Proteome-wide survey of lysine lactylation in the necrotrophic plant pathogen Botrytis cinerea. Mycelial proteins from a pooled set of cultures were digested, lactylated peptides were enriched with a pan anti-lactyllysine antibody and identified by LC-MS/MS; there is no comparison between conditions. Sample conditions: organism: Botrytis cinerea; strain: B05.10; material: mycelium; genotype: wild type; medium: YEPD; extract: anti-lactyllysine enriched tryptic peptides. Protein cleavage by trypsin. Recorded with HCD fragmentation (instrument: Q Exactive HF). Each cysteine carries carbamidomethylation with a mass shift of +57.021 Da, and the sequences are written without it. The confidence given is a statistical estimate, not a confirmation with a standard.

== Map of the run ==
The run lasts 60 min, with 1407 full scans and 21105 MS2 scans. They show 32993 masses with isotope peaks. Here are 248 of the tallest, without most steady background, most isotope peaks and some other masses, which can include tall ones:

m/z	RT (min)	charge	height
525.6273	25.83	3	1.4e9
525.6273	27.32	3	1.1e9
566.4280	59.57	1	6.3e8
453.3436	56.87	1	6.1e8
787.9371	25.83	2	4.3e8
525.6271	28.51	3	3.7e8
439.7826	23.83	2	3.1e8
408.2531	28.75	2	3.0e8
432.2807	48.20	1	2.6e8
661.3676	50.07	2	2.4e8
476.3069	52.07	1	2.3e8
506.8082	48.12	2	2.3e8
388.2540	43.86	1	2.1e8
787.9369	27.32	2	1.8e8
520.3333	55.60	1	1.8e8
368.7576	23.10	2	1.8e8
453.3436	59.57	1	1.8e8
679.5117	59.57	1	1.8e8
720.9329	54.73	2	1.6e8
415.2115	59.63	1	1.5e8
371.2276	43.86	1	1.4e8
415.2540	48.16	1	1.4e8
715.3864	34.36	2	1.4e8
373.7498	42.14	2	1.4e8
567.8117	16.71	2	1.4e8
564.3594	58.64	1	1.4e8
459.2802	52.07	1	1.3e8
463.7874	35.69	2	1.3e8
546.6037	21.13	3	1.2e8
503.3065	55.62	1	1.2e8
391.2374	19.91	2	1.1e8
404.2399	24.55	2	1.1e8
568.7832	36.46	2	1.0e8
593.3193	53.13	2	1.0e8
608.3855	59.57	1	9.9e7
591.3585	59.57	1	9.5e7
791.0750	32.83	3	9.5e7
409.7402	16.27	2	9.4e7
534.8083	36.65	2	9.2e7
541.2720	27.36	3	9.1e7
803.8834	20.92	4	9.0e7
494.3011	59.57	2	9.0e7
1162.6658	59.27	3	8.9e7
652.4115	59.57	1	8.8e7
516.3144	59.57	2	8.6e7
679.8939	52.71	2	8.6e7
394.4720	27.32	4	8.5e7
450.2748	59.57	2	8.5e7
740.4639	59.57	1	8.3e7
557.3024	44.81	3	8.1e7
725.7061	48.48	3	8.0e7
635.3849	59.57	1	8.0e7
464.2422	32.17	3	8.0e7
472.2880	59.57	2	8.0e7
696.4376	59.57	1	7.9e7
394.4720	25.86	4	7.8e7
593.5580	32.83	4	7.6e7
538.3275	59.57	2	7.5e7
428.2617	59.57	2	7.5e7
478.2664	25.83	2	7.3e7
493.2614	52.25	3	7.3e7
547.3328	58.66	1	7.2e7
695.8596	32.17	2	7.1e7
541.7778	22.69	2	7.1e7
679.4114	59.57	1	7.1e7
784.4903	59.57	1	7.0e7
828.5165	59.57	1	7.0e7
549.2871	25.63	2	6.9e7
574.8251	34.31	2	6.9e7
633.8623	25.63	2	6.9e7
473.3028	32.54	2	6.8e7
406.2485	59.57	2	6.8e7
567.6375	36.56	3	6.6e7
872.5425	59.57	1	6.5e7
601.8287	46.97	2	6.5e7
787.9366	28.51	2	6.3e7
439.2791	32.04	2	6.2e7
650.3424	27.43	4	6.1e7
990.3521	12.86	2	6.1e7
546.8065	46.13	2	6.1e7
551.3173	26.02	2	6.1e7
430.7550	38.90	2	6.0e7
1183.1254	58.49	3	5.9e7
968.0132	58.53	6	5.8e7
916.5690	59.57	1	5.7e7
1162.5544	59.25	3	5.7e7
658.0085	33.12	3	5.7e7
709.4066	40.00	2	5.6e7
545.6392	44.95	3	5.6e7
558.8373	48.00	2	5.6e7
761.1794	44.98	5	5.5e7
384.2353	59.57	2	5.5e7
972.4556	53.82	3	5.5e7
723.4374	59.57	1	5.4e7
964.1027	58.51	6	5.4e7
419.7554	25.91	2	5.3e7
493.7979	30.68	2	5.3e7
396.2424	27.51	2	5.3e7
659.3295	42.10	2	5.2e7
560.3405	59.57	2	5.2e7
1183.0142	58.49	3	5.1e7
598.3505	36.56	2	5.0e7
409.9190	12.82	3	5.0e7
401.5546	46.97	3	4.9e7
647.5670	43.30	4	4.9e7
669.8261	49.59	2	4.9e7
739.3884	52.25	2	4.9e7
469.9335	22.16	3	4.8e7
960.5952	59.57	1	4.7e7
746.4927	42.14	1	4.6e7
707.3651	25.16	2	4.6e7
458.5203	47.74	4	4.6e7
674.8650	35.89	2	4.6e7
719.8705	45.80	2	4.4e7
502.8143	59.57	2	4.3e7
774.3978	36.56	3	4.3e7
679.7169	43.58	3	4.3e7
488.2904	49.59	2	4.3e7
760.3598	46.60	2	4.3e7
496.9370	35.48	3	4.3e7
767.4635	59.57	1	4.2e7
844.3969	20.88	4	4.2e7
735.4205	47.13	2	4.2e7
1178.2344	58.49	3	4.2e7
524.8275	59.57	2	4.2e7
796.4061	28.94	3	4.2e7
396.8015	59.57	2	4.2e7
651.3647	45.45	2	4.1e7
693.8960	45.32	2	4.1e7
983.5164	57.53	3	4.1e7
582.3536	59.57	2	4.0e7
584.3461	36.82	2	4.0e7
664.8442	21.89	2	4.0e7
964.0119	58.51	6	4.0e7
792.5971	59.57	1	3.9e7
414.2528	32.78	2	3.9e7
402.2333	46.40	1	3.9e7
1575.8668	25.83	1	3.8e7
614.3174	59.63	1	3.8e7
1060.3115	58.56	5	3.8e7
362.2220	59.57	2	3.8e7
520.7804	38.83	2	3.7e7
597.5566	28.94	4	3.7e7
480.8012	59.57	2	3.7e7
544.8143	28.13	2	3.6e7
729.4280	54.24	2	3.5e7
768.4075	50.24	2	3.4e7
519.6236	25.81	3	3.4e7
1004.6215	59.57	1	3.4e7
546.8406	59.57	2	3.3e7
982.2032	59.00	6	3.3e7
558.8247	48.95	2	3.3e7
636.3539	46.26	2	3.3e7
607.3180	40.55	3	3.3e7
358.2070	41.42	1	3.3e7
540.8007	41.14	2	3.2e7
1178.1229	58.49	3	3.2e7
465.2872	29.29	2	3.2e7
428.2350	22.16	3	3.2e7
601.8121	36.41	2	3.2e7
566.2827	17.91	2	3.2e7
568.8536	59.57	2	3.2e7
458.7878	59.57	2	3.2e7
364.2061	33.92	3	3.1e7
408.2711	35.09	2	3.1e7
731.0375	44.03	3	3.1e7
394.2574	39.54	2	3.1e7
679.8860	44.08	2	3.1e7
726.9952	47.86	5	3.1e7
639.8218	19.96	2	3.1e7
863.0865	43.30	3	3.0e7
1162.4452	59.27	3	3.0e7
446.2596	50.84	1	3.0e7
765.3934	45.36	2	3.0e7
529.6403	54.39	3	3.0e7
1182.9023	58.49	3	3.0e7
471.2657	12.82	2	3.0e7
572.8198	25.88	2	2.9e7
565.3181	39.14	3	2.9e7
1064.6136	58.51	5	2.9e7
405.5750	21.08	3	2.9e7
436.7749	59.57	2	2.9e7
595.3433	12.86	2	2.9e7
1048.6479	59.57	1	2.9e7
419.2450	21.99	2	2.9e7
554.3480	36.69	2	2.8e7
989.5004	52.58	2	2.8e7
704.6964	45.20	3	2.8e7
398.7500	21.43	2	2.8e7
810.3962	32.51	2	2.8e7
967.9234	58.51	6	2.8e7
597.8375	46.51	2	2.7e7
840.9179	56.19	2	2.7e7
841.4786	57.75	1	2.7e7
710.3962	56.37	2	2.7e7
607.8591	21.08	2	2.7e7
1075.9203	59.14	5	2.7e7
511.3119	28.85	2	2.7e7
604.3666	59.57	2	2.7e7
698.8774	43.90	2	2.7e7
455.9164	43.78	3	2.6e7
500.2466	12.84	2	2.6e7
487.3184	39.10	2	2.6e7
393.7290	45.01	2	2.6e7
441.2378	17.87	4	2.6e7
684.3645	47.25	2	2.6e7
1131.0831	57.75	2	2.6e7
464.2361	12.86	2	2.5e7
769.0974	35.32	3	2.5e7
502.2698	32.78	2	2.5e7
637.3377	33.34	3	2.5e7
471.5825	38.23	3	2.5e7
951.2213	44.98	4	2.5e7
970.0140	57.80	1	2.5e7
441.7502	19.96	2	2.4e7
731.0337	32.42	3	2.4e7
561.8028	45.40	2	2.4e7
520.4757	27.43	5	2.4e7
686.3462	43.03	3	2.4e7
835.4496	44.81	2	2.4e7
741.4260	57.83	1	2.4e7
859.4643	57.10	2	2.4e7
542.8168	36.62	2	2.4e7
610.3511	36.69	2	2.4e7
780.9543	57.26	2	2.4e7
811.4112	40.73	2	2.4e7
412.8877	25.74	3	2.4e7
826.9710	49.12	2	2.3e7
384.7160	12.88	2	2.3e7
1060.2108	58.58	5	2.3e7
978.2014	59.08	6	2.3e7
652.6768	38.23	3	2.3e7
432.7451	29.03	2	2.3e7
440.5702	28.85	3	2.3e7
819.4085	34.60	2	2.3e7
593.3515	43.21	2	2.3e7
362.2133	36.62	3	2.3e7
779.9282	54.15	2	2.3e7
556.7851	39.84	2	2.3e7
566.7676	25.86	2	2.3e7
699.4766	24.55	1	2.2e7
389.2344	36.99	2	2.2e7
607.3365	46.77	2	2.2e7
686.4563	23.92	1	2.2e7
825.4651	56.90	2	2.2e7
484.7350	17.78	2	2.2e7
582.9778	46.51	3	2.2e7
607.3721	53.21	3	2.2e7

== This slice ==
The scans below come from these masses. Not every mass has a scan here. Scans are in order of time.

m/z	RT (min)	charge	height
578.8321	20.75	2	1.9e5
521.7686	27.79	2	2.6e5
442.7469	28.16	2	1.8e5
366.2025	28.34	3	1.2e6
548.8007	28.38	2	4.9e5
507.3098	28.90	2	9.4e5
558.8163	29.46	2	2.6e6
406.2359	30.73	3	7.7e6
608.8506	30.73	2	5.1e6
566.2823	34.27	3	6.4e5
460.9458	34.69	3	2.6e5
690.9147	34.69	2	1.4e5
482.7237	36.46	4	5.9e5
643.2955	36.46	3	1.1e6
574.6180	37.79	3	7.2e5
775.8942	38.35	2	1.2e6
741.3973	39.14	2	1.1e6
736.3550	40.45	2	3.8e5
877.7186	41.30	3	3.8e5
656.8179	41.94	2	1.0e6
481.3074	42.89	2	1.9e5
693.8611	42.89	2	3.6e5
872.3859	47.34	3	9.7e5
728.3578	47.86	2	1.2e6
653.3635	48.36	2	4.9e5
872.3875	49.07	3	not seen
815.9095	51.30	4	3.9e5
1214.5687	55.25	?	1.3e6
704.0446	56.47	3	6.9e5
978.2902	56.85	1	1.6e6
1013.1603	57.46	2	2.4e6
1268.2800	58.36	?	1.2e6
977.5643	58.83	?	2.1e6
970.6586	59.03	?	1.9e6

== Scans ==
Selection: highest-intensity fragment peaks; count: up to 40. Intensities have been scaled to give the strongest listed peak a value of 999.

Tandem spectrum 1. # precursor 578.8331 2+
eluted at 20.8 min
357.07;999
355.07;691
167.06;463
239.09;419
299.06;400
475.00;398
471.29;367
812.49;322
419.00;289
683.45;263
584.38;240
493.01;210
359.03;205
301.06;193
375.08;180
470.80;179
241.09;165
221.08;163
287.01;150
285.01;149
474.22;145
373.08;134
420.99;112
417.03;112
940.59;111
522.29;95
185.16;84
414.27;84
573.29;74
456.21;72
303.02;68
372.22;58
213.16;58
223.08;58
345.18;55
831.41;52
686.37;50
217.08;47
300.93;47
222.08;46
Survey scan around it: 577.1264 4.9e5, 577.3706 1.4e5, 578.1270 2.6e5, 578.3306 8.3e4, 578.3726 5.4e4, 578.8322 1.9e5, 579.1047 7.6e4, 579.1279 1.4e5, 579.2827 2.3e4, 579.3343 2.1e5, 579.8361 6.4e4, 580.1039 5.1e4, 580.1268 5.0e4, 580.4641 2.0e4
Ion assignments:
414.27 y4
471.29 y5
584.38 y6
683.45 y7
812.49 y8
940.59 y9
470.80 y9 2+
217.08 b2
345.18 b3
474.22 b4
573.29 b5
686.37 b6
456.21 b4-H2O
Potential peptides:
  TDKEVLGPGIK - 99%

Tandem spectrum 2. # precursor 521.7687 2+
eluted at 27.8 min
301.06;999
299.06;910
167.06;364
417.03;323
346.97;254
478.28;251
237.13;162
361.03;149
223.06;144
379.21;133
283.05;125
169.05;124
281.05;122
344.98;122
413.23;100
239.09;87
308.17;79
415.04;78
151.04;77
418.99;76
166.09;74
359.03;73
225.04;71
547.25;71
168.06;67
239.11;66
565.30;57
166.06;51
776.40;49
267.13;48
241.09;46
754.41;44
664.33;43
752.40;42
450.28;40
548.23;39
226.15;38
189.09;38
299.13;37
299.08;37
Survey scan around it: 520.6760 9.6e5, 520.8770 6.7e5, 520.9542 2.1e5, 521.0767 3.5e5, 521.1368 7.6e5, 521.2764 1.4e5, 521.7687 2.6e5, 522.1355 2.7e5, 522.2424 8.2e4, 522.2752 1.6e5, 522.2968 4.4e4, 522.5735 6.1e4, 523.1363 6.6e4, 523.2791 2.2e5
Ion assignments:
166.09 y1
267.13 y2
664.33 y6
237.13 b2
308.17 b3
379.21 b4
478.28 b5
776.40 b8
547.25 y5-H2O
548.23 y5-NH3
450.28 a5
Potential peptides:
  VHAAVPSNTF - 99%

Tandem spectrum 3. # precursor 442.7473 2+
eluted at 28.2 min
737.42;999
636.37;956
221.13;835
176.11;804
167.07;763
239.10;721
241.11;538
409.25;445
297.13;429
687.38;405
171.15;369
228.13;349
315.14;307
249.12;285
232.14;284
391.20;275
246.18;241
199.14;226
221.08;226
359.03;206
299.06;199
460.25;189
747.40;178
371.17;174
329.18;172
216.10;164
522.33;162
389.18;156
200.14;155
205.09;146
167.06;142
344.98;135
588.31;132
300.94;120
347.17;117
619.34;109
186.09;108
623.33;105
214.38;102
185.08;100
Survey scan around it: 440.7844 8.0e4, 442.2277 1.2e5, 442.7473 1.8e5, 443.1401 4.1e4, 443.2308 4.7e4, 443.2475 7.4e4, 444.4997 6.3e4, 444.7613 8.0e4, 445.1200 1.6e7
Ion assignments:
246.18 y2
409.25 y3
522.33 y4
636.37 y5
737.42 y6
249.12 b2
619.34 y5-NH3
221.13 a2
329.18 internal TNI
391.20 internal NIY
Potential peptides:
  FTNIYVK - 99%

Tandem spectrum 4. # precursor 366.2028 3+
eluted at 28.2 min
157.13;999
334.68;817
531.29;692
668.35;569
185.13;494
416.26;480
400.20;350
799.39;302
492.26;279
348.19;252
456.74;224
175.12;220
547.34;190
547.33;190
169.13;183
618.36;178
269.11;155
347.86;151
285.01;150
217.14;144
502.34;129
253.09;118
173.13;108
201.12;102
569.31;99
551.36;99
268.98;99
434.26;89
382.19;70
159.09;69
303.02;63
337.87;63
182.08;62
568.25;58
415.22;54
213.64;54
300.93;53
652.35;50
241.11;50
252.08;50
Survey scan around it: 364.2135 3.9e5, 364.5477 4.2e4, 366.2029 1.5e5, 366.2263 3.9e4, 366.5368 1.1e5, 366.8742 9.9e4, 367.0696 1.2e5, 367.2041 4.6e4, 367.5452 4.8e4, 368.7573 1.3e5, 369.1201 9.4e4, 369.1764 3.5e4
Ion assignments:
175.12 y1
416.26 y4
531.29 y5
668.35 y6
334.68 y6 2+
799.39 y7
400.20 y7 2+
456.74 y8 2+
492.26 y9 2+
185.13 b2
157.13 a2
241.11 internal MH-CO
253.09 internal HD
269.11 internal MH
382.19 internal LMH
Potential peptides:
  LALMHDGLAR - 99%

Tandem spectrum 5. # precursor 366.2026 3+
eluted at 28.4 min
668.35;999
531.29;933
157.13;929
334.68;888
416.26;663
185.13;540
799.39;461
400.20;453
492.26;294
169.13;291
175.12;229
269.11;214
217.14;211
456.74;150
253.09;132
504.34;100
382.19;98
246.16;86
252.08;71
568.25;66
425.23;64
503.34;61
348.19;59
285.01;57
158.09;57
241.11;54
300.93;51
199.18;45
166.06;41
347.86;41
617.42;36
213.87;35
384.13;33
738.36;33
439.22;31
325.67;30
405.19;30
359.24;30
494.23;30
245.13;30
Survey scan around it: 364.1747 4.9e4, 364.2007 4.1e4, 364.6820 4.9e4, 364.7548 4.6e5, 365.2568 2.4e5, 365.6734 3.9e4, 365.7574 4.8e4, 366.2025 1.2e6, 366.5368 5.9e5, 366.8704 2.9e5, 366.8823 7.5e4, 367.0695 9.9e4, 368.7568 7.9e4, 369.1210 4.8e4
The same precursor as scan 4 and at about the same time. Recurring here: scan 4's y4, y5, y6, y6 2+, y7, y7 2+, y8 2+ and y9 2+.
Ion assignments:
175.12 y1
246.16 y2
359.24 y3
416.26 y4
531.29 y5
668.35 y6
334.68 y6 2+
799.39 y7
400.20 y7 2+
456.74 y8 2+
492.26 y9 2+
185.13 b2
738.36 b7
158.09 y1-NH3
325.67 y6-H2O 2+
157.13 a2
217.14 internal LM-CO
241.11 internal MH-CO
245.13 internal LM
253.09 internal HD
269.11 internal MH
382.19 internal LMH
384.13 internal MHD
Potential peptides:
  LALMHDGLAR - 99%

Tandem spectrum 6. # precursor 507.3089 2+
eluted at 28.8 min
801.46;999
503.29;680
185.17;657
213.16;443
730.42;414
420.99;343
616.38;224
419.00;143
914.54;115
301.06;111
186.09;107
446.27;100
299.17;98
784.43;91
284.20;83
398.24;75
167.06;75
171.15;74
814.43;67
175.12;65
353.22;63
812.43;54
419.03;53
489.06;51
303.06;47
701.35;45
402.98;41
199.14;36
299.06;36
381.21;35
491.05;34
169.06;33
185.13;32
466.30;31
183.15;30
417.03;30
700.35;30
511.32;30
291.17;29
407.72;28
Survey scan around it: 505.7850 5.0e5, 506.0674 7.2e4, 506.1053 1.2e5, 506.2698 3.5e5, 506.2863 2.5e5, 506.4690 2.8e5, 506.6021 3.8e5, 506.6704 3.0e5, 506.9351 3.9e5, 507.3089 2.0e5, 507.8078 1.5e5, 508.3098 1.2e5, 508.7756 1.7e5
Ion assignments:
175.12 y1
446.27 y3
503.29 y4
616.38 y5
730.42 y6
801.46 y7
914.54 y8
213.16 b2
284.20 b3
398.24 b4
511.32 b5
784.43 y7-NH3
381.21 b4-NH3
185.17 a2
185.13 internal LA
186.09 internal AN
299.17 internal LAN
Potential peptides:
  VLANLGGK[hydroxyisobutyryl]R - 90%

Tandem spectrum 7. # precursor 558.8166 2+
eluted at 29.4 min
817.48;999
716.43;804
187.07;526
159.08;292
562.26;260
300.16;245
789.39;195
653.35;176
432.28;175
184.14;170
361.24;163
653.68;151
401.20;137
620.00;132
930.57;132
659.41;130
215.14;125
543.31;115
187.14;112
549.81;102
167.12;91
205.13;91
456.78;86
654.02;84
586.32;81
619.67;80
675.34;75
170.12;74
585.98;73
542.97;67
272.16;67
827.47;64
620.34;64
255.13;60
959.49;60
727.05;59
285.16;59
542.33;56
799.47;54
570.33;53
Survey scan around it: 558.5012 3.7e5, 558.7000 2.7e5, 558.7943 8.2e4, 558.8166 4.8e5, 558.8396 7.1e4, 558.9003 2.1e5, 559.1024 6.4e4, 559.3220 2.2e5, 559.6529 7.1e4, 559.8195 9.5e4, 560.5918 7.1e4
Ion assignments:
361.24 y2
432.28 y3
659.41 y5
716.43 y6
817.48 y7
930.57 y8
187.07 b2
300.16 b3
401.20 b4
542.33 y4-H2O
543.31 y4-NH3
799.47 y7-H2O
456.78 y8-H2O 2+
159.08 a2
272.16 a3
549.81 precursor-H2O 2+
187.14 internal LT-CO
215.14 internal LT
285.16 internal GVQ
Potential peptides:
  DALTGVQAK[hydroxyisobutyryl]K - 85%
  DALTGVQAKK[hydroxyisobutyryl] - 5%

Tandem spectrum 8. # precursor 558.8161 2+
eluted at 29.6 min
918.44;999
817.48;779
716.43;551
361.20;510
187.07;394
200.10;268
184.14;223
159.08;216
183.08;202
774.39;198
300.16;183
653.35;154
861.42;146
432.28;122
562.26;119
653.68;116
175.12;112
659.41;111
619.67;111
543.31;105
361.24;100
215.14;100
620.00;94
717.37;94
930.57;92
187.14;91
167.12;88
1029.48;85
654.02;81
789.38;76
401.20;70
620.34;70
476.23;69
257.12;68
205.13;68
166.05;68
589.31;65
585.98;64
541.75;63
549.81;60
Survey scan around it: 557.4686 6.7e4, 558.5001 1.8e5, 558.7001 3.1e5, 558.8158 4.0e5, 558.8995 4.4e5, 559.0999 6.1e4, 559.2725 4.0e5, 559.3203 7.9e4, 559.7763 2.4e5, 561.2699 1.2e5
The same precursor as scan 7 and at about the same time. Recurring here: that scan's b3, b4, y2, y3, y5, y6, y7 and y8.
Ion assignments:
361.24 y2
432.28 y3
659.41 y5
716.43 y6
817.48 y7
930.57 y8
187.07 b2
300.16 b3
401.20 b4
543.31 y4-NH3
159.08 a2
549.81 precursor-H2O 2+
Potential peptides:
  DALTGVQAK[hydroxyisobutyryl]K - 90%

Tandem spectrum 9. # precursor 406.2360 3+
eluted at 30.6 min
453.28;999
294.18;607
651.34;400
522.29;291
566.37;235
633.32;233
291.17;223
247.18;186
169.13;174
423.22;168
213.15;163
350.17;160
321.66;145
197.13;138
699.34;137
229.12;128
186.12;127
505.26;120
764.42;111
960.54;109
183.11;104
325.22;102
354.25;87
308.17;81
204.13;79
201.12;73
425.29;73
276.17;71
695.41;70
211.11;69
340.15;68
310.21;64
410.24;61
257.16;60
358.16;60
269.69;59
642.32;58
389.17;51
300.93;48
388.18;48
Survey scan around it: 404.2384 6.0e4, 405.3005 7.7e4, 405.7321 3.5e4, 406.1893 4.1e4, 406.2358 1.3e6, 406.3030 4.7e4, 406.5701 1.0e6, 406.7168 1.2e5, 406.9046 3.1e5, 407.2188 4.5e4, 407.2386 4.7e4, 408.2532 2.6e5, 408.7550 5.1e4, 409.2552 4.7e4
Ion assignments:
294.18 y2
423.22 y3
522.29 y4
651.34 y5
764.42 y6
960.54 y8
257.16 b3
453.28 b5
566.37 b6
695.41 b7
276.17 y2-H2O
505.26 y4-NH3
633.32 y5-H2O
425.29 a5
169.13 internal PV-CO
186.12 internal GK
197.13 internal PV
201.12 internal EV-CO
211.11 internal EV-H2O
229.12 internal EV
310.21 internal PVI
325.22 internal KPV
340.15 internal EVE-H2O
358.16 internal EVE
Potential peptides:
  AGKPVIEVEFK - 99%

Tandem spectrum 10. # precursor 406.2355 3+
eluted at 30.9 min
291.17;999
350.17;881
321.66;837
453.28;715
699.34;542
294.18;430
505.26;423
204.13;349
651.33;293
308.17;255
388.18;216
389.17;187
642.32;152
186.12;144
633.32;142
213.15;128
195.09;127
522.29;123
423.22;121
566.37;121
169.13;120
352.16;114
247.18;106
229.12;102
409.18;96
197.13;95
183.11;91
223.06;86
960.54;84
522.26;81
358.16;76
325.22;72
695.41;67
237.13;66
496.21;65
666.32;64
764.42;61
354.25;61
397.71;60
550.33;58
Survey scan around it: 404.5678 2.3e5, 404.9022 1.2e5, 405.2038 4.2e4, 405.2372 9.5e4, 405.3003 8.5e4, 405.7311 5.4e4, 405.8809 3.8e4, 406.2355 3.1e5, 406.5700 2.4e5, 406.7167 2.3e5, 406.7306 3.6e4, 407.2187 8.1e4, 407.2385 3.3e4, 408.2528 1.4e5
The same precursor as scan 9 and at about the same time. Recurring here: that scan's b6, b7, y2, y3, y4, y5, y6 and y8.
Ion assignments:
294.18 y2
423.22 y3
522.29 y4
651.33 y5
764.42 y6
960.54 y8
453.28 b5
566.37 b6
695.41 b7
505.26 y4-NH3
633.32 y5-H2O
325.22 internal KPV
358.16 internal EVE
Potential peptides:
  AGKPVIEVEFK - 99%

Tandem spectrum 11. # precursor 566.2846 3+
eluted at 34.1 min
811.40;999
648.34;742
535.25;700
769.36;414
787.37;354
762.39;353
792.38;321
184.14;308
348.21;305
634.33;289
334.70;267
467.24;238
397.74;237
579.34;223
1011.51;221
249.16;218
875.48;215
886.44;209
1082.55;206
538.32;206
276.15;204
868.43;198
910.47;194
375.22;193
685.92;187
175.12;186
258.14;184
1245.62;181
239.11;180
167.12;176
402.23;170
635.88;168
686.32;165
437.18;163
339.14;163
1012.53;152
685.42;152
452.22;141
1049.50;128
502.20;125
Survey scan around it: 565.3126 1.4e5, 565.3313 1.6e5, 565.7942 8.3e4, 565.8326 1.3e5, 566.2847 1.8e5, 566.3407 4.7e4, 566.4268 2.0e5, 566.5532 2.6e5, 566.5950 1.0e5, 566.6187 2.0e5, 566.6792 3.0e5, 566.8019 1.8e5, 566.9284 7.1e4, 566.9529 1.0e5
Ion assignments:
276.15 y2
375.22 y3
535.25 y4
648.34 y5
811.40 y6
910.47 y7
1011.51 y8
1082.55 y9
1245.62 y10
792.38 y14 2+
258.14 b3
452.22 b5
686.32 b7
787.37 b8
886.44 b9
1049.50 b10
769.36 b8-H2O
868.43 b9-H2O
339.14 internal GSGH
437.18 internal YLC
Potential peptides:
  LGSGHYATVYLCVEK - 99%

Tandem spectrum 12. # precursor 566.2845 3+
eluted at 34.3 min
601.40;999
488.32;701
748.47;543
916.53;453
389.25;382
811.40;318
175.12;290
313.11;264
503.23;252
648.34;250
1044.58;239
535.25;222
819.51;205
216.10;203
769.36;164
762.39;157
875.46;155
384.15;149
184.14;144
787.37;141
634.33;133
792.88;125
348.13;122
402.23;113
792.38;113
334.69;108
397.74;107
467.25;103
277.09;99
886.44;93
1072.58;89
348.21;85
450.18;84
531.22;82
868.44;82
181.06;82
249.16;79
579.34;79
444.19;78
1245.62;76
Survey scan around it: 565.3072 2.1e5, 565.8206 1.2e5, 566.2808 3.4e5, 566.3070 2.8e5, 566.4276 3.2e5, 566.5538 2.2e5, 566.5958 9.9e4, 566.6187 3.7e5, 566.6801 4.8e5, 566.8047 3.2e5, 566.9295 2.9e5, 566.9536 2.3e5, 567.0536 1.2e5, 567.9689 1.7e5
The same precursor as scan 11 and at about the same time. Recurring here: scan 11's b8, b9, y4, y5, y6, y10 and y14 2+.
Ion assignments:
535.25 y4
648.34 y5
811.40 y6
1245.62 y10
792.38 y14 2+
787.37 b8
886.44 b9
769.36 b8-H2O
868.44 b9-H2O
792.88 y14 2+ iso1
Potential peptides:
  LGSGHYATVYLCVEK - 90%

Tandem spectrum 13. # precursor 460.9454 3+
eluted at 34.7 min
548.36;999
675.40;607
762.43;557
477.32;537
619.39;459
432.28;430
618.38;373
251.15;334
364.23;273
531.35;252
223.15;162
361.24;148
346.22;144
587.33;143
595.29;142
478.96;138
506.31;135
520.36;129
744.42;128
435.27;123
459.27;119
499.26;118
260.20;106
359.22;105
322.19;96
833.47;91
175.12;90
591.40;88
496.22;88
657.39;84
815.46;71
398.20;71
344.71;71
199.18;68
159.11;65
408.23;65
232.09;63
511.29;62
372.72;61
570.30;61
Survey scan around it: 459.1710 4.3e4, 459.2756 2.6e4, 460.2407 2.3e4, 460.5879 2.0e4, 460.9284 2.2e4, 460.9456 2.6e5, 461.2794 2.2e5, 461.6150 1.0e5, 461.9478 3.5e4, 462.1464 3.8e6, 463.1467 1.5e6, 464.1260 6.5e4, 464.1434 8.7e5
Ion assignments:
260.20 y2
361.24 y3
432.28 y4
531.35 y5
618.38 y6
675.40 y7
762.43 y8
833.47 y9
251.15 b2
364.23 b3
477.32 b4
548.36 b5
619.39 b6
657.39 y7-H2O
744.42 y8-H2O
372.72 y8-H2O 2+
815.46 y9-H2O
408.23 y9-H2O 2+
346.22 b3-H2O
344.71 b7-H2O 2+
223.15 a2
520.36 a5
591.40 a6
232.09 internal SGS
Potential peptides:
  HLLLAASGSVATIK - 99%

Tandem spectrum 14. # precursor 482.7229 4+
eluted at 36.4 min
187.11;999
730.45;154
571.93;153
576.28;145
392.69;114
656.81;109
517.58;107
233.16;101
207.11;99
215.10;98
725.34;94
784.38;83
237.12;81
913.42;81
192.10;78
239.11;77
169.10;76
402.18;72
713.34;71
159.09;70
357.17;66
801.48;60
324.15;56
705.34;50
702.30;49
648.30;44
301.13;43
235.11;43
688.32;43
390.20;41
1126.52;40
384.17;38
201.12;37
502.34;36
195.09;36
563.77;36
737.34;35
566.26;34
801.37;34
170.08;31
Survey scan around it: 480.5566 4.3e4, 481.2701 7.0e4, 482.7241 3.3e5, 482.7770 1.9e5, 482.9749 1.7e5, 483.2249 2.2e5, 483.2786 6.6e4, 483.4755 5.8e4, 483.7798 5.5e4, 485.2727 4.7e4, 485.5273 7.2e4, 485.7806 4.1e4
Ion assignments:
390.20 y3
576.28 y4
713.34 y5
357.17 y5 2+
784.38 y6
392.69 y6 2+
913.42 y7
1126.52 y9
563.77 y9 2+
656.81 y10 2+
725.34 y11 2+
517.58 y12 3+
571.93 y13 3+
215.10 b2
648.30 y10-NH3 2+
187.11 a2
239.11 internal TH
301.13 internal WN
324.15 internal HW
384.17 internal YTH-H2O
402.18 internal YTH
159.09 immonium W
Potential peptides:
  DVYTHWNVEAHWNEK - 99%

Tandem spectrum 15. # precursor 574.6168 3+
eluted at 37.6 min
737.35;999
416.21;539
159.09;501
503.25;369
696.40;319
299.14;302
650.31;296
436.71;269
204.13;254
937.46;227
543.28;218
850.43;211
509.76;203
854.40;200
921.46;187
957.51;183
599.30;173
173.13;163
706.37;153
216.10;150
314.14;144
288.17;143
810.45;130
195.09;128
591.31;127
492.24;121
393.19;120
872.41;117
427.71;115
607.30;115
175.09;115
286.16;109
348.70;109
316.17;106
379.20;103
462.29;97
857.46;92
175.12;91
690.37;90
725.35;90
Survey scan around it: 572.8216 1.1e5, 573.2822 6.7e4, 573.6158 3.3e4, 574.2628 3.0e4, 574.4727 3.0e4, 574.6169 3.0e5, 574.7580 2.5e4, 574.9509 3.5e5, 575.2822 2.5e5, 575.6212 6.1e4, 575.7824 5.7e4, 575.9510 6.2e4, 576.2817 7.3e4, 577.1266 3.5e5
Ion assignments:
204.13 y2
416.21 y4
503.25 y5
650.31 y6
737.35 y7
850.43 y8
937.46 y9
195.09 b2
599.30 b6
393.19 b7 2+
872.41 b8
436.71 b8 2+
314.14 b3-H2O
854.40 b8-H2O
427.71 b8-H2O 2+
159.09 immonium W
Potential peptides:
  GHHGPIWSISFSPDGK - 99%

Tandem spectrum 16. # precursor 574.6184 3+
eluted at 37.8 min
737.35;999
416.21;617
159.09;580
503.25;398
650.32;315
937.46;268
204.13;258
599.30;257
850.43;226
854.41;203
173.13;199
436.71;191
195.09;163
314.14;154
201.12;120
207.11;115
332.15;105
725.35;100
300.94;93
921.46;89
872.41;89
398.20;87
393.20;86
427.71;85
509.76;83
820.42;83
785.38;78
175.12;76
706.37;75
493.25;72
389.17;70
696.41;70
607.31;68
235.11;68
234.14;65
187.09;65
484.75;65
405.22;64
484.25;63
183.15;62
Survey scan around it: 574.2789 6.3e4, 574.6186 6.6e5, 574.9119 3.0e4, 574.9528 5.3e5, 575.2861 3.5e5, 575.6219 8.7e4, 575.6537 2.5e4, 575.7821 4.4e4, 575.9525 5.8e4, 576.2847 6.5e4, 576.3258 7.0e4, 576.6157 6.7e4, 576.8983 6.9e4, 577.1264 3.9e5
Same precursor as scan 15 and at about the same time. The peaks in common include that scan's b8 2+, y2, y4, y5, y6, y7, y8 and y9.
Ion assignments:
204.13 y2
416.21 y4
503.25 y5
650.32 y6
737.35 y7
850.43 y8
937.46 y9
195.09 b2
332.15 b3
389.17 b4
599.30 b6
785.38 b7
393.20 b7 2+
872.41 b8
436.71 b8 2+
493.25 b9 2+
398.20 y4-H2O
314.14 b3-H2O
854.41 b8-H2O
427.71 b8-H2O 2+
484.25 b9-H2O 2+
173.13 internal SI-CO
201.12 internal SI
207.11 internal SF-CO
235.11 internal SF
405.22 internal HGPI
159.09 immonium W
484.75 b9-H2O 2+ iso1
Potential peptides:
  GHHGPIWSISFSPDGK - 99%

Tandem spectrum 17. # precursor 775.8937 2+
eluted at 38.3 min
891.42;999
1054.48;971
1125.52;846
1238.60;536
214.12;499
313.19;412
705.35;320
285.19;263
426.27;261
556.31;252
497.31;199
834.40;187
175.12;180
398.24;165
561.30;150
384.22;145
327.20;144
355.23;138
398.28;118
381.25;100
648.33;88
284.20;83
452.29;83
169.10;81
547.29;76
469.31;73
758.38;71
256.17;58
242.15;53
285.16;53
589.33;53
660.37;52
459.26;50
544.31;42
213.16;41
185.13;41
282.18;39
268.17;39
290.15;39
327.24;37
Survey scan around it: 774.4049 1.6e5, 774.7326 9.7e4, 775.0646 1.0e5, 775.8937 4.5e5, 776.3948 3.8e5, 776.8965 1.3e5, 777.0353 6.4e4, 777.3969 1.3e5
Ion assignments:
175.12 y1
290.15 y2
561.30 y5
648.33 y6
705.35 y7
834.40 y8
891.42 y9
1054.48 y10
1125.52 y11
1238.60 y12
214.12 b3
313.19 b4
426.27 b5
497.31 b6
660.37 b7
285.19 a4
398.28 a5
469.31 a6
185.13 internal LA
213.16 internal VL
242.15 internal AAV
284.20 internal AVL
355.23 internal AAVL
Potential peptides:
  AAAVLAYGEGSSALDR - 99%

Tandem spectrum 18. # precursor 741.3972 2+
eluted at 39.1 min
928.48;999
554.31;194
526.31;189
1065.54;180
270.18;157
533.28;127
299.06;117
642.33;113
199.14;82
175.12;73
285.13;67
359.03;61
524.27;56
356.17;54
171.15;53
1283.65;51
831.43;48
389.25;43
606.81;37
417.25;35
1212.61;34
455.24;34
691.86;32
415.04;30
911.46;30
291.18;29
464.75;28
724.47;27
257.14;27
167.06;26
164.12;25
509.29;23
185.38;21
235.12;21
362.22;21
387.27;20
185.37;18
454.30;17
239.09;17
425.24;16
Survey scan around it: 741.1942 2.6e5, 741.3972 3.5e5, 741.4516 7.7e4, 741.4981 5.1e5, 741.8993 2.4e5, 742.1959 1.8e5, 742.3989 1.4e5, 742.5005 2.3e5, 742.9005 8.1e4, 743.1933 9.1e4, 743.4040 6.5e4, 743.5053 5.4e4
Ion assignments:
175.12 y1
387.27 y3
831.43 y7
928.48 y8
464.75 y8 2+
1065.54 y9
533.28 y9 2+
1212.61 y10
606.81 y10 2+
1283.65 y11
642.33 y11 2+
691.86 y12 2+
199.14 b2
270.18 b3
417.25 b4
554.31 b5
911.46 y8-NH3
524.27 y9-H2O 2+
171.15 a2
389.25 a4
526.31 a5
235.12 internal HP
257.14 internal FH-CO
285.13 internal FH
356.17 internal AFH
455.24 internal VAFH
Potential peptides:
  VVAFHPSNNELVR - 99%

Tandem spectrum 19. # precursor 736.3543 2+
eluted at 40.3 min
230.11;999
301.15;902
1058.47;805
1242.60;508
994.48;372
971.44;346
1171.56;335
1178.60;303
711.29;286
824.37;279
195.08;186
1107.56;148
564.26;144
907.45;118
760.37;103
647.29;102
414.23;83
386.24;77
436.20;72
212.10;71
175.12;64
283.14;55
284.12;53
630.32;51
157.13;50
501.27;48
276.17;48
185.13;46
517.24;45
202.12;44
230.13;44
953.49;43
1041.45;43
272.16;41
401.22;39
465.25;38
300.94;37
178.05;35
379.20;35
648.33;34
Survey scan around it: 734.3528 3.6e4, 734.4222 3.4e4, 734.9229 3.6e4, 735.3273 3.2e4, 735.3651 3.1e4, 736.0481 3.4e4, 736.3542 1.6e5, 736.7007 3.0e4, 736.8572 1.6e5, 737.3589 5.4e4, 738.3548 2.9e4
Ion assignments:
175.12 y1
276.17 y2
436.20 y3
564.26 y4
711.29 y5
824.37 y6
971.44 y7
1058.47 y8
1171.56 y9
1242.60 y10
230.11 b2
301.15 b3
414.23 b4
501.27 b5
648.33 b6
647.29 y5-CH4SO
760.37 y6-CH4SO
907.45 y7-CH4SO
994.48 y8-CH4SO
1041.45 y8-NH3
1107.56 y9-CH4SO
1178.60 y10-CH4SO
212.10 b2-H2O
283.14 b3-H2O
284.12 b3-NH3
630.32 b6-H2O
202.12 a2
386.24 a4
157.13 internal AL-CO
185.13 internal AL
272.16 internal ALS
Potential peptides:
  TQALSFIM[Oxidation]QCTR - 99%

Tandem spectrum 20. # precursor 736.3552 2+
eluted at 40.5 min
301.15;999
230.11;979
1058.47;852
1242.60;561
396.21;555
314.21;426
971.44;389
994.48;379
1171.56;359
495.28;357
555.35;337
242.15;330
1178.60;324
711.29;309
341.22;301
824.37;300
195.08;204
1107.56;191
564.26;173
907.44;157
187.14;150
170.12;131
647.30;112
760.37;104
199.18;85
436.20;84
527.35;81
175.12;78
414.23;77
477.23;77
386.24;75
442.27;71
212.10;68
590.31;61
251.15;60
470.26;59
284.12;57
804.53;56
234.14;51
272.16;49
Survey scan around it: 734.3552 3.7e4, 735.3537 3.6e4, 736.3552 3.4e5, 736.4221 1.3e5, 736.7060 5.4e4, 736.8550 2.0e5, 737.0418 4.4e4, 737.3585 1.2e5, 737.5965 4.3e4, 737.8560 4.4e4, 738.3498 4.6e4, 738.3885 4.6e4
The same precursor as scan 19 and at about the same time. Recurring here: scan 19's y3, y4, y5, y6, y7, y8, y9 and y10.
Ion assignments:
175.12 y1
436.20 y3
564.26 y4
711.29 y5
824.37 y6
971.44 y7
1058.47 y8
1171.56 y9
1242.60 y10
230.11 b2
301.15 b3
414.23 b4
647.30 y5-CH4SO
760.37 y6-CH4SO
907.44 y7-CH4SO
994.48 y8-CH4SO
1107.56 y9-CH4SO
1178.60 y10-CH4SO
212.10 b2-H2O
284.12 b3-NH3
386.24 a4
272.16 internal ALS
Potential peptides:
  TQALSFIM[Oxidation]QCTR - 99%

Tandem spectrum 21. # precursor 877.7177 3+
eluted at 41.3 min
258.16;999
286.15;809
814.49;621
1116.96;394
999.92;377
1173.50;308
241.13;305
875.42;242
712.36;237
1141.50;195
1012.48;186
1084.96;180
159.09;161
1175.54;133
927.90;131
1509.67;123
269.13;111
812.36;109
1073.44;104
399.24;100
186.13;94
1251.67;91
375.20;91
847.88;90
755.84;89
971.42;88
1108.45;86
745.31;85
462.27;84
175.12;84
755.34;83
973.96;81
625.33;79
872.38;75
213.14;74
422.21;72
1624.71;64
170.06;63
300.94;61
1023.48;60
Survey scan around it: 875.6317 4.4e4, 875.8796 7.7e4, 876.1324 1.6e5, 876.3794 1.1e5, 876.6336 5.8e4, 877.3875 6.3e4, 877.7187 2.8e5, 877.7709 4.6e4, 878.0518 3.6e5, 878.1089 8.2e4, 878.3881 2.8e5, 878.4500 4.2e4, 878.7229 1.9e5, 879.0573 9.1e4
Ion assignments:
175.12 y1
462.27 y4
625.33 y5
712.36 y6
875.42 y7
1012.48 y8
1175.54 y9
1509.67 y13
755.34 y13 2+
812.36 y14 2+
847.88 y15 2+
927.90 y16 2+
971.42 y17 2+
999.92 y18 2+
1073.44 y19 2+
1116.96 y20 2+
1173.50 y21 2+
286.15 b2
399.24 b3
1084.96 y20-CH4SO 2+
1108.45 y20-NH3 2+
1141.50 y21-CH4SO 2+
258.16 a2
159.09 immonium W
755.84 y13 2+ iso1
Potential peptides:
  WVISM[Oxidation]GSCANGGGYYHYSYSVTR - 99%

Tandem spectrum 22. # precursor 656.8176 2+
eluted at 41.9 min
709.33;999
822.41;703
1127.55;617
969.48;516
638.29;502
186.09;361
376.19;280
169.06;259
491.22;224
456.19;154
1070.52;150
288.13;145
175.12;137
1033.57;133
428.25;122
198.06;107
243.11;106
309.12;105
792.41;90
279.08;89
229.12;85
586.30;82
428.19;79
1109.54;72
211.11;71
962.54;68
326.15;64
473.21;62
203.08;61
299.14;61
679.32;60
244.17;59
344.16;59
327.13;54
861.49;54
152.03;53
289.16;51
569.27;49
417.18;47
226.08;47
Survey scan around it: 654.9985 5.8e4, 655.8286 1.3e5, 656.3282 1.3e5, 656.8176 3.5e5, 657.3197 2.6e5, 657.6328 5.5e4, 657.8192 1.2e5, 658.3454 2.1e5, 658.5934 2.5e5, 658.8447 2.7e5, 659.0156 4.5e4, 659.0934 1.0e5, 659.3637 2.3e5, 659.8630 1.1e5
Ion assignments:
175.12 y1
289.16 y2
376.19 y3
638.29 y5
709.33 y6
969.48 y8
1070.52 y9
1127.55 y10
186.09 b2
243.11 b3
344.16 b4
491.22 b5
822.41 b8
1109.54 y10-H2O
169.06 b2-NH3
226.08 b3-NH3
326.15 b4-H2O
327.13 b4-NH3
473.21 b5-H2O
586.30 b6-H2O
Potential peptides:
  GQGTFLAFDSNR - 99%

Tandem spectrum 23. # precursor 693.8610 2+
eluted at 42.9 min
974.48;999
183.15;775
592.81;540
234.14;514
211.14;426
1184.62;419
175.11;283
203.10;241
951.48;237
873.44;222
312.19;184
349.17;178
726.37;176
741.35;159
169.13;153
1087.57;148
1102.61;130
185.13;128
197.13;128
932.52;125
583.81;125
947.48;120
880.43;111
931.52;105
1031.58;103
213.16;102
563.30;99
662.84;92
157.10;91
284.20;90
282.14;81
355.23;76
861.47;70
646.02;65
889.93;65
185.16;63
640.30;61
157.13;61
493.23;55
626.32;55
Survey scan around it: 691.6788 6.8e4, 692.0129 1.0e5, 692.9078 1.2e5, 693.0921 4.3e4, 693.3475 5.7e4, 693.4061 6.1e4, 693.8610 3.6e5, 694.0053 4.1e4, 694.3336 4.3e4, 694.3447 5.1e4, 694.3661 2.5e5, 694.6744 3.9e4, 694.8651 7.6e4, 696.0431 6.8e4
Ion assignments:
234.14 y2
349.17 y3
563.30 y4
726.37 y5
873.44 y6
974.48 y7
1087.57 y8
1184.62 y9
592.81 y9 2+
203.10 b2
583.81 y9-H2O 2+
282.14 b3-H2O
175.11 a2
183.15 internal PI-CO
211.14 internal PI
312.19 internal TPI
493.23 internal YK[hydroxyisobutyryl]D
626.32 internal TFYK[hydroxyisobutyryl]
640.30 internal FYK[hydroxyisobutyryl]D
Potential peptides:
  TTPITFYK[hydroxyisobutyryl]DSK - 90%

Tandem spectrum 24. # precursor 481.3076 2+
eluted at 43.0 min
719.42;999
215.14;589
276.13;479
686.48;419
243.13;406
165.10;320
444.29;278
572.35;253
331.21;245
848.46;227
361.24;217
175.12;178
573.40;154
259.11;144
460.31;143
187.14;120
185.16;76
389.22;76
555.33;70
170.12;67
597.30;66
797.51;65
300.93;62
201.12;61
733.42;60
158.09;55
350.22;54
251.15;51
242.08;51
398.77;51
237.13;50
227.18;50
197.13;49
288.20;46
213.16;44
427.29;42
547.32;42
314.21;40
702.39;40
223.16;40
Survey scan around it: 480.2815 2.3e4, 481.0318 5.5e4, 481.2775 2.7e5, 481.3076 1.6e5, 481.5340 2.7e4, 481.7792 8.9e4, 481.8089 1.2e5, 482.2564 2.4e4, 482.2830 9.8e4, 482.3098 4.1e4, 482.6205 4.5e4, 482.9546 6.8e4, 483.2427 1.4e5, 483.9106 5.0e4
Ion assignments:
361.24 y2
460.31 y3
573.40 y4
686.48 y5
276.13 b2
389.22 b3
797.51 y6-NH3
259.11 b2-NH3
427.29 internal LVK[hydroxyisobutyryl]
Potential peptides:
  FQLLVK[hydroxyisobutyryl]K - 80%
  FQLLVKK[hydroxyisobutyryl] - 5%

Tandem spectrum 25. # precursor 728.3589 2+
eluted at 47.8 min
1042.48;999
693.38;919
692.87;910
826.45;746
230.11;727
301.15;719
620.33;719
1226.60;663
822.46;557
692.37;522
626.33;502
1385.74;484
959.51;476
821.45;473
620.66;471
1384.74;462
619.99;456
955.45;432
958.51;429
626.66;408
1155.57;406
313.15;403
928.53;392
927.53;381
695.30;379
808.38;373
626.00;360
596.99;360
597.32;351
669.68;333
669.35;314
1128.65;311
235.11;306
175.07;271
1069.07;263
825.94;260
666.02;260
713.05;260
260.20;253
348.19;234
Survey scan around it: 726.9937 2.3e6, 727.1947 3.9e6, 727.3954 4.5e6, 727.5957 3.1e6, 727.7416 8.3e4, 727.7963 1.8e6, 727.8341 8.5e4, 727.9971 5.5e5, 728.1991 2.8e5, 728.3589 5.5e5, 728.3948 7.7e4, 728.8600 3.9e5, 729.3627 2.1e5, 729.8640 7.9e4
Against scan 19, this peptide measures about 15.99 Da lighter. The peaks in common include that scan's b2 and b3. Shifted by that mass: that scan's y5 to 695.30, y6 to 808.38, y7 to 955.45, y8 to 1042.48, y9 to 1155.57.
Ion assignments:
695.30 y5
808.38 y6
955.45 y7
1042.48 y8
1155.57 y9
1226.60 y10
230.11 b2
301.15 b3
348.19 internal LSF
Potential peptides:
  TQALSFIMQCTR - 99%

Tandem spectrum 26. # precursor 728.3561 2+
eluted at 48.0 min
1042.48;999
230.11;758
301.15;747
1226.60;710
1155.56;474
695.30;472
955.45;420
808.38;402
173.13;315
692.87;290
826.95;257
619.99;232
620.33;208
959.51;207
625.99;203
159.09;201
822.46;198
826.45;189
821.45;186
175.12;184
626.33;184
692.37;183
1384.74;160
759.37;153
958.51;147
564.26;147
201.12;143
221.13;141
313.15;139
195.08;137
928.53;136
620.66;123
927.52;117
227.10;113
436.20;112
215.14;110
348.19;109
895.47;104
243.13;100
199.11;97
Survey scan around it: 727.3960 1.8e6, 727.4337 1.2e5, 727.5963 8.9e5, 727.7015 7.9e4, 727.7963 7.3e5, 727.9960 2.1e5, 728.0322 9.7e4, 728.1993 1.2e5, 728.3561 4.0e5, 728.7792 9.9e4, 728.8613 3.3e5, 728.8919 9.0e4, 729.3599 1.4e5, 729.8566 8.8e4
The same precursor as scan 25 and at about the same time. Recurring here: that scan's b2, b3, y5, y6, y7, y8, y9 and y10.
Ion assignments:
175.12 y1
436.20 y3
564.26 y4
695.30 y5
808.38 y6
955.45 y7
1042.48 y8
1155.56 y9
1226.60 y10
230.11 b2
301.15 b3
173.13 internal LS-CO
201.12 internal LS
348.19 internal LSF
Potential peptides:
  TQALSFIMQCTR - 99%

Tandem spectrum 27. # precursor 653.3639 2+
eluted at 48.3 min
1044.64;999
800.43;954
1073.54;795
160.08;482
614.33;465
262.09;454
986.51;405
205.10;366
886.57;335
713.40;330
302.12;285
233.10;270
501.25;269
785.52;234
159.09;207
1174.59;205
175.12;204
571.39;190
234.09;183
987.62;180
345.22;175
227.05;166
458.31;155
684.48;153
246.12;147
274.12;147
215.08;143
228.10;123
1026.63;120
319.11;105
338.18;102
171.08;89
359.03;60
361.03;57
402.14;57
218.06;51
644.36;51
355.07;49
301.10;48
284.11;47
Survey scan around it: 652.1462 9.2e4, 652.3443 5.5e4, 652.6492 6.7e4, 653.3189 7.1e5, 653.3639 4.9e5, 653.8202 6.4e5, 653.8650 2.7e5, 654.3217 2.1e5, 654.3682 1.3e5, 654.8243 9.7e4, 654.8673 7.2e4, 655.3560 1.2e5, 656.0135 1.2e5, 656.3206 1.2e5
Ion assignments:
175.12 y1
345.22 y3
458.31 y4
571.39 y5
684.48 y6
785.52 y7
886.57 y8
987.62 y9
1044.64 y10
262.09 b2
319.11 b3
1026.63 y10-H2O
301.10 b3-H2O
402.14 b4-H2O
234.09 a2
644.36 precursor-H2O 2+
Potential peptides:
  TCGTTTLLLGLR - 99%
Likely interfering peptide: MTSWSVIYYR (2+), giving b2 233.10, y2 338.18, y3 501.25, y4 614.33, y5 713.40, y6 800.43, y7 986.51, y8 1073.54, y9 1174.59

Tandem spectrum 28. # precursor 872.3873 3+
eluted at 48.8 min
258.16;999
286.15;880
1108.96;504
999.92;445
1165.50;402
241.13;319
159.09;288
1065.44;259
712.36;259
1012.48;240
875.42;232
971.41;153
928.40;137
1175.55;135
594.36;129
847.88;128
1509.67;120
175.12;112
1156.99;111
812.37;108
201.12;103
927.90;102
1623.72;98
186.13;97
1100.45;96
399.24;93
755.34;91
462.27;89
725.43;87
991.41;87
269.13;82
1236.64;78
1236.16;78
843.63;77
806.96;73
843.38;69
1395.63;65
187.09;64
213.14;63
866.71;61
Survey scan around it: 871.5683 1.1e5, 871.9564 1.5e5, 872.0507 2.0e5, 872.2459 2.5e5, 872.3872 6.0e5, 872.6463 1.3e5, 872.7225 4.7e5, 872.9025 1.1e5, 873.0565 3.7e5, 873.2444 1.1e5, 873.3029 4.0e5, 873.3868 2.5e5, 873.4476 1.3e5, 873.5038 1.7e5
Relative to scan 21, this peptide measures about 15.99 Da lighter. The peaks in common include that scan's y9, y13, y13 2+, y14 2+, y15 2+, y16 2+, y17 2+ and y18 2+. Moved by the same mass, divided by the ion's charge: that scan's y19 2+ to 1065.44, y20 2+ to 1108.96, y21 2+ to 1165.50.
Ion assignments:
175.12 y1
462.27 y4
712.36 y6
875.42 y7
1012.48 y8
1175.55 y9
1395.63 y11
1509.67 y13
755.34 y13 2+
1623.72 y14
812.37 y14 2+
847.88 y15 2+
927.90 y16 2+
971.41 y17 2+
999.92 y18 2+
1065.44 y19 2+
1108.96 y20 2+
1165.50 y21 2+
286.15 b2
399.24 b3
991.41 y18-NH3 2+
1100.45 y20-NH3 2+
1156.99 y21-NH3 2+
258.16 a2
866.71 precursor-NH3 3+
201.12 internal IS
159.09 immonium W
928.40 y16 2+ iso1
Potential peptides:
  WVISMGSCANGGGYYHYSYSVTR - 99%

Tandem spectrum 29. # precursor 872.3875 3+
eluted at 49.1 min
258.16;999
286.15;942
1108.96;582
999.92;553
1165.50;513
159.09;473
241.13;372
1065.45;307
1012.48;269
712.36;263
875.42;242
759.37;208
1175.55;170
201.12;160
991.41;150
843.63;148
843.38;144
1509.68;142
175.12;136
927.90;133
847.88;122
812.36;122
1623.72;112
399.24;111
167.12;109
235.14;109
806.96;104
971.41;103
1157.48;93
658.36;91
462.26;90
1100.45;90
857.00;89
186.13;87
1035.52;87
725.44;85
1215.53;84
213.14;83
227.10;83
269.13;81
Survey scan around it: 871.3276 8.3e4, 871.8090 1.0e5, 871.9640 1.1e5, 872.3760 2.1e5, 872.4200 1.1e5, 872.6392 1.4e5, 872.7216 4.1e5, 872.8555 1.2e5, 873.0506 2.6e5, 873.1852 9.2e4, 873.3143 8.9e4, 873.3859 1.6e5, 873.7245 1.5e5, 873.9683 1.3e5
Same precursor as scan 28 and at about the same time. Shared peaks include that scan's y14 2+, y15 2+, y16 2+, y17 2+, y18 2+, y19 2+, y20 2+ and y21 2+.
Ion assignments:
175.12 y1
462.26 y4
712.36 y6
875.42 y7
1012.48 y8
1175.55 y9
1509.68 y13
1623.72 y14
812.36 y14 2+
847.88 y15 2+
927.90 y16 2+
971.41 y17 2+
999.92 y18 2+
1065.45 y19 2+
1108.96 y20 2+
1165.50 y21 2+
286.15 b2
399.24 b3
991.41 y18-NH3 2+
1100.45 y20-NH3 2+
258.16 a2
201.12 internal IS
159.09 immonium W
Potential peptides:
  WVISMGSCANGGGYYHYSYSVTR - 99%

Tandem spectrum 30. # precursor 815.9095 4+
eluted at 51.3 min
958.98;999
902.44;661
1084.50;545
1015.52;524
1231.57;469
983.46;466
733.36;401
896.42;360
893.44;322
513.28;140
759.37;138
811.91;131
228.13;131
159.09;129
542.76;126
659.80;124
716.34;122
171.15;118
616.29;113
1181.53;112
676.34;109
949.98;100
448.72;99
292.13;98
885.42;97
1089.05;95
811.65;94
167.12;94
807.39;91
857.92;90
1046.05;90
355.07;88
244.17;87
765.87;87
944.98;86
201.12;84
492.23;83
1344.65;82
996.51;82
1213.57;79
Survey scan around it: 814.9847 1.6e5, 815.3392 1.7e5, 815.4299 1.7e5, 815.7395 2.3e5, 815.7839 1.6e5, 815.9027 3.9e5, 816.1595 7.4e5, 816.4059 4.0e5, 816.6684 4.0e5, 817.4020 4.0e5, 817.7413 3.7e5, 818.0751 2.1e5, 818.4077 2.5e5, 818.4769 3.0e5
Ion assignments:
513.28 y4
676.34 y5
733.36 y6
896.42 y7
448.72 y7 2+
983.46 y8
492.23 y8 2+
1084.50 y9
542.76 y9 2+
1231.57 y10
616.29 y10 2+
1344.65 y11
1181.53 b9
659.80 b10 2+
716.34 b11 2+
765.87 b12 2+
902.44 b15 2+
958.98 b16 2+
1015.52 b17 2+
1089.05 b18 2+
1213.57 y10-H2O
807.39 b13-H2O 2+
857.92 b14-H2O 2+
893.44 b15-H2O 2+
949.98 b16-H2O 2+
811.65 precursor-NH3 4+
201.12 internal VT
159.09 immonium W
811.91 precursor-NH3 4+ iso1
Potential peptides:
  KDHWQMFAHHIVTTALIFTSYGYHQTK - 99%

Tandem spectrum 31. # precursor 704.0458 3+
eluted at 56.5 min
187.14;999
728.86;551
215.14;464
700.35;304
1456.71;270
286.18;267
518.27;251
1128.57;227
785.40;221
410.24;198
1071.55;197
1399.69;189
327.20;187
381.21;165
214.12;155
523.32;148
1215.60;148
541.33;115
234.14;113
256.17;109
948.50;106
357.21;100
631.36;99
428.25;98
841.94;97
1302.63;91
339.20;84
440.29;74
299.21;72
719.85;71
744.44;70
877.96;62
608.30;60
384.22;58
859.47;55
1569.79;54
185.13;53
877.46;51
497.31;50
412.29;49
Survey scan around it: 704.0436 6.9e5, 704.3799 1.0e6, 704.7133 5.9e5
Ion assignments:
234.14 y2
381.21 y3
518.27 y4
631.36 y5
744.44 y6
859.47 y7
1071.55 y9
1128.57 y10
1215.60 y11
608.30 y11 2+
1302.63 y12
1399.69 y13
700.35 y13 2+
1456.71 y14
728.86 y14 2+
1569.79 y15
785.40 y15 2+
841.94 y16 2+
877.46 y17 2+
948.50 y19 2+
215.14 b2
286.18 b3
357.21 b4
428.25 b5
541.33 b6
719.85 y14-H2O 2+
339.20 b4-H2O
410.24 b5-H2O
523.32 b6-H2O
187.14 a2
185.13 internal LA
214.12 internal AAA
256.17 internal LAA
327.20 internal LAAA
877.96 y17 2+ iso1
Potential peptides:
  TLAAALLGPSSGPDDIIHFSK - 99%

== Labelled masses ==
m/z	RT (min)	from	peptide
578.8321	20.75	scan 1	TDKEVLGPGIK
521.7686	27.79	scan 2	VHAAVPSNTF
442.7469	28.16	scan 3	FTNIYVK
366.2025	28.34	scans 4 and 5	LALMHDGLAR
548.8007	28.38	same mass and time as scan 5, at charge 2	LALMHDGLAR
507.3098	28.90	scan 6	VLANLGGK[hydroxyisobutyryl]R
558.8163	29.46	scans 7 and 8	DALTGVQAK[hydroxyisobutyryl]K
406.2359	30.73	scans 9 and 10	AGKPVIEVEFK
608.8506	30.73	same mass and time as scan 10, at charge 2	AGKPVIEVEFK
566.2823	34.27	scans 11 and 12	LGSGHYATVYLCVEK
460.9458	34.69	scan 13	HLLLAASGSVATIK
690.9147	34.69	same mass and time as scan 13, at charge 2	HLLLAASGSVATIK
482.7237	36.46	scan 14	DVYTHWNVEAHWNEK
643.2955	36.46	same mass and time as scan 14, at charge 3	DVYTHWNVEAHWNEK
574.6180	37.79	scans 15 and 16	GHHGPIWSISFSPDGK
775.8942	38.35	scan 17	AAAVLAYGEGSSALDR
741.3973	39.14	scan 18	VVAFHPSNNELVR
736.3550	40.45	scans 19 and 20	TQALSFIM[Oxidation]QCTR
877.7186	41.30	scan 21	WVISM[Oxidation]GSCANGGGYYHYSYSVTR
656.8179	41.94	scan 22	GQGTFLAFDSNR
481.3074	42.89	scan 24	FQLLVK[hydroxyisobutyryl]K (site uncertain)
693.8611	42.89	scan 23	TTPITFYK[hydroxyisobutyryl]DSK
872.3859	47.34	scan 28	WVISMGSCANGGGYYHYSYSVTR
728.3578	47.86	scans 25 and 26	TQALSFIMQCTR
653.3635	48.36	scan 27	TCGTTTLLLGLR
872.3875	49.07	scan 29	WVISMGSCANGGGYYHYSYSVTR
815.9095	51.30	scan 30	KDHWQMFAHHIVTTALIFTSYGYHQTK
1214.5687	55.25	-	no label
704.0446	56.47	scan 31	TLAAALLGPSSGPDDIIHFSK
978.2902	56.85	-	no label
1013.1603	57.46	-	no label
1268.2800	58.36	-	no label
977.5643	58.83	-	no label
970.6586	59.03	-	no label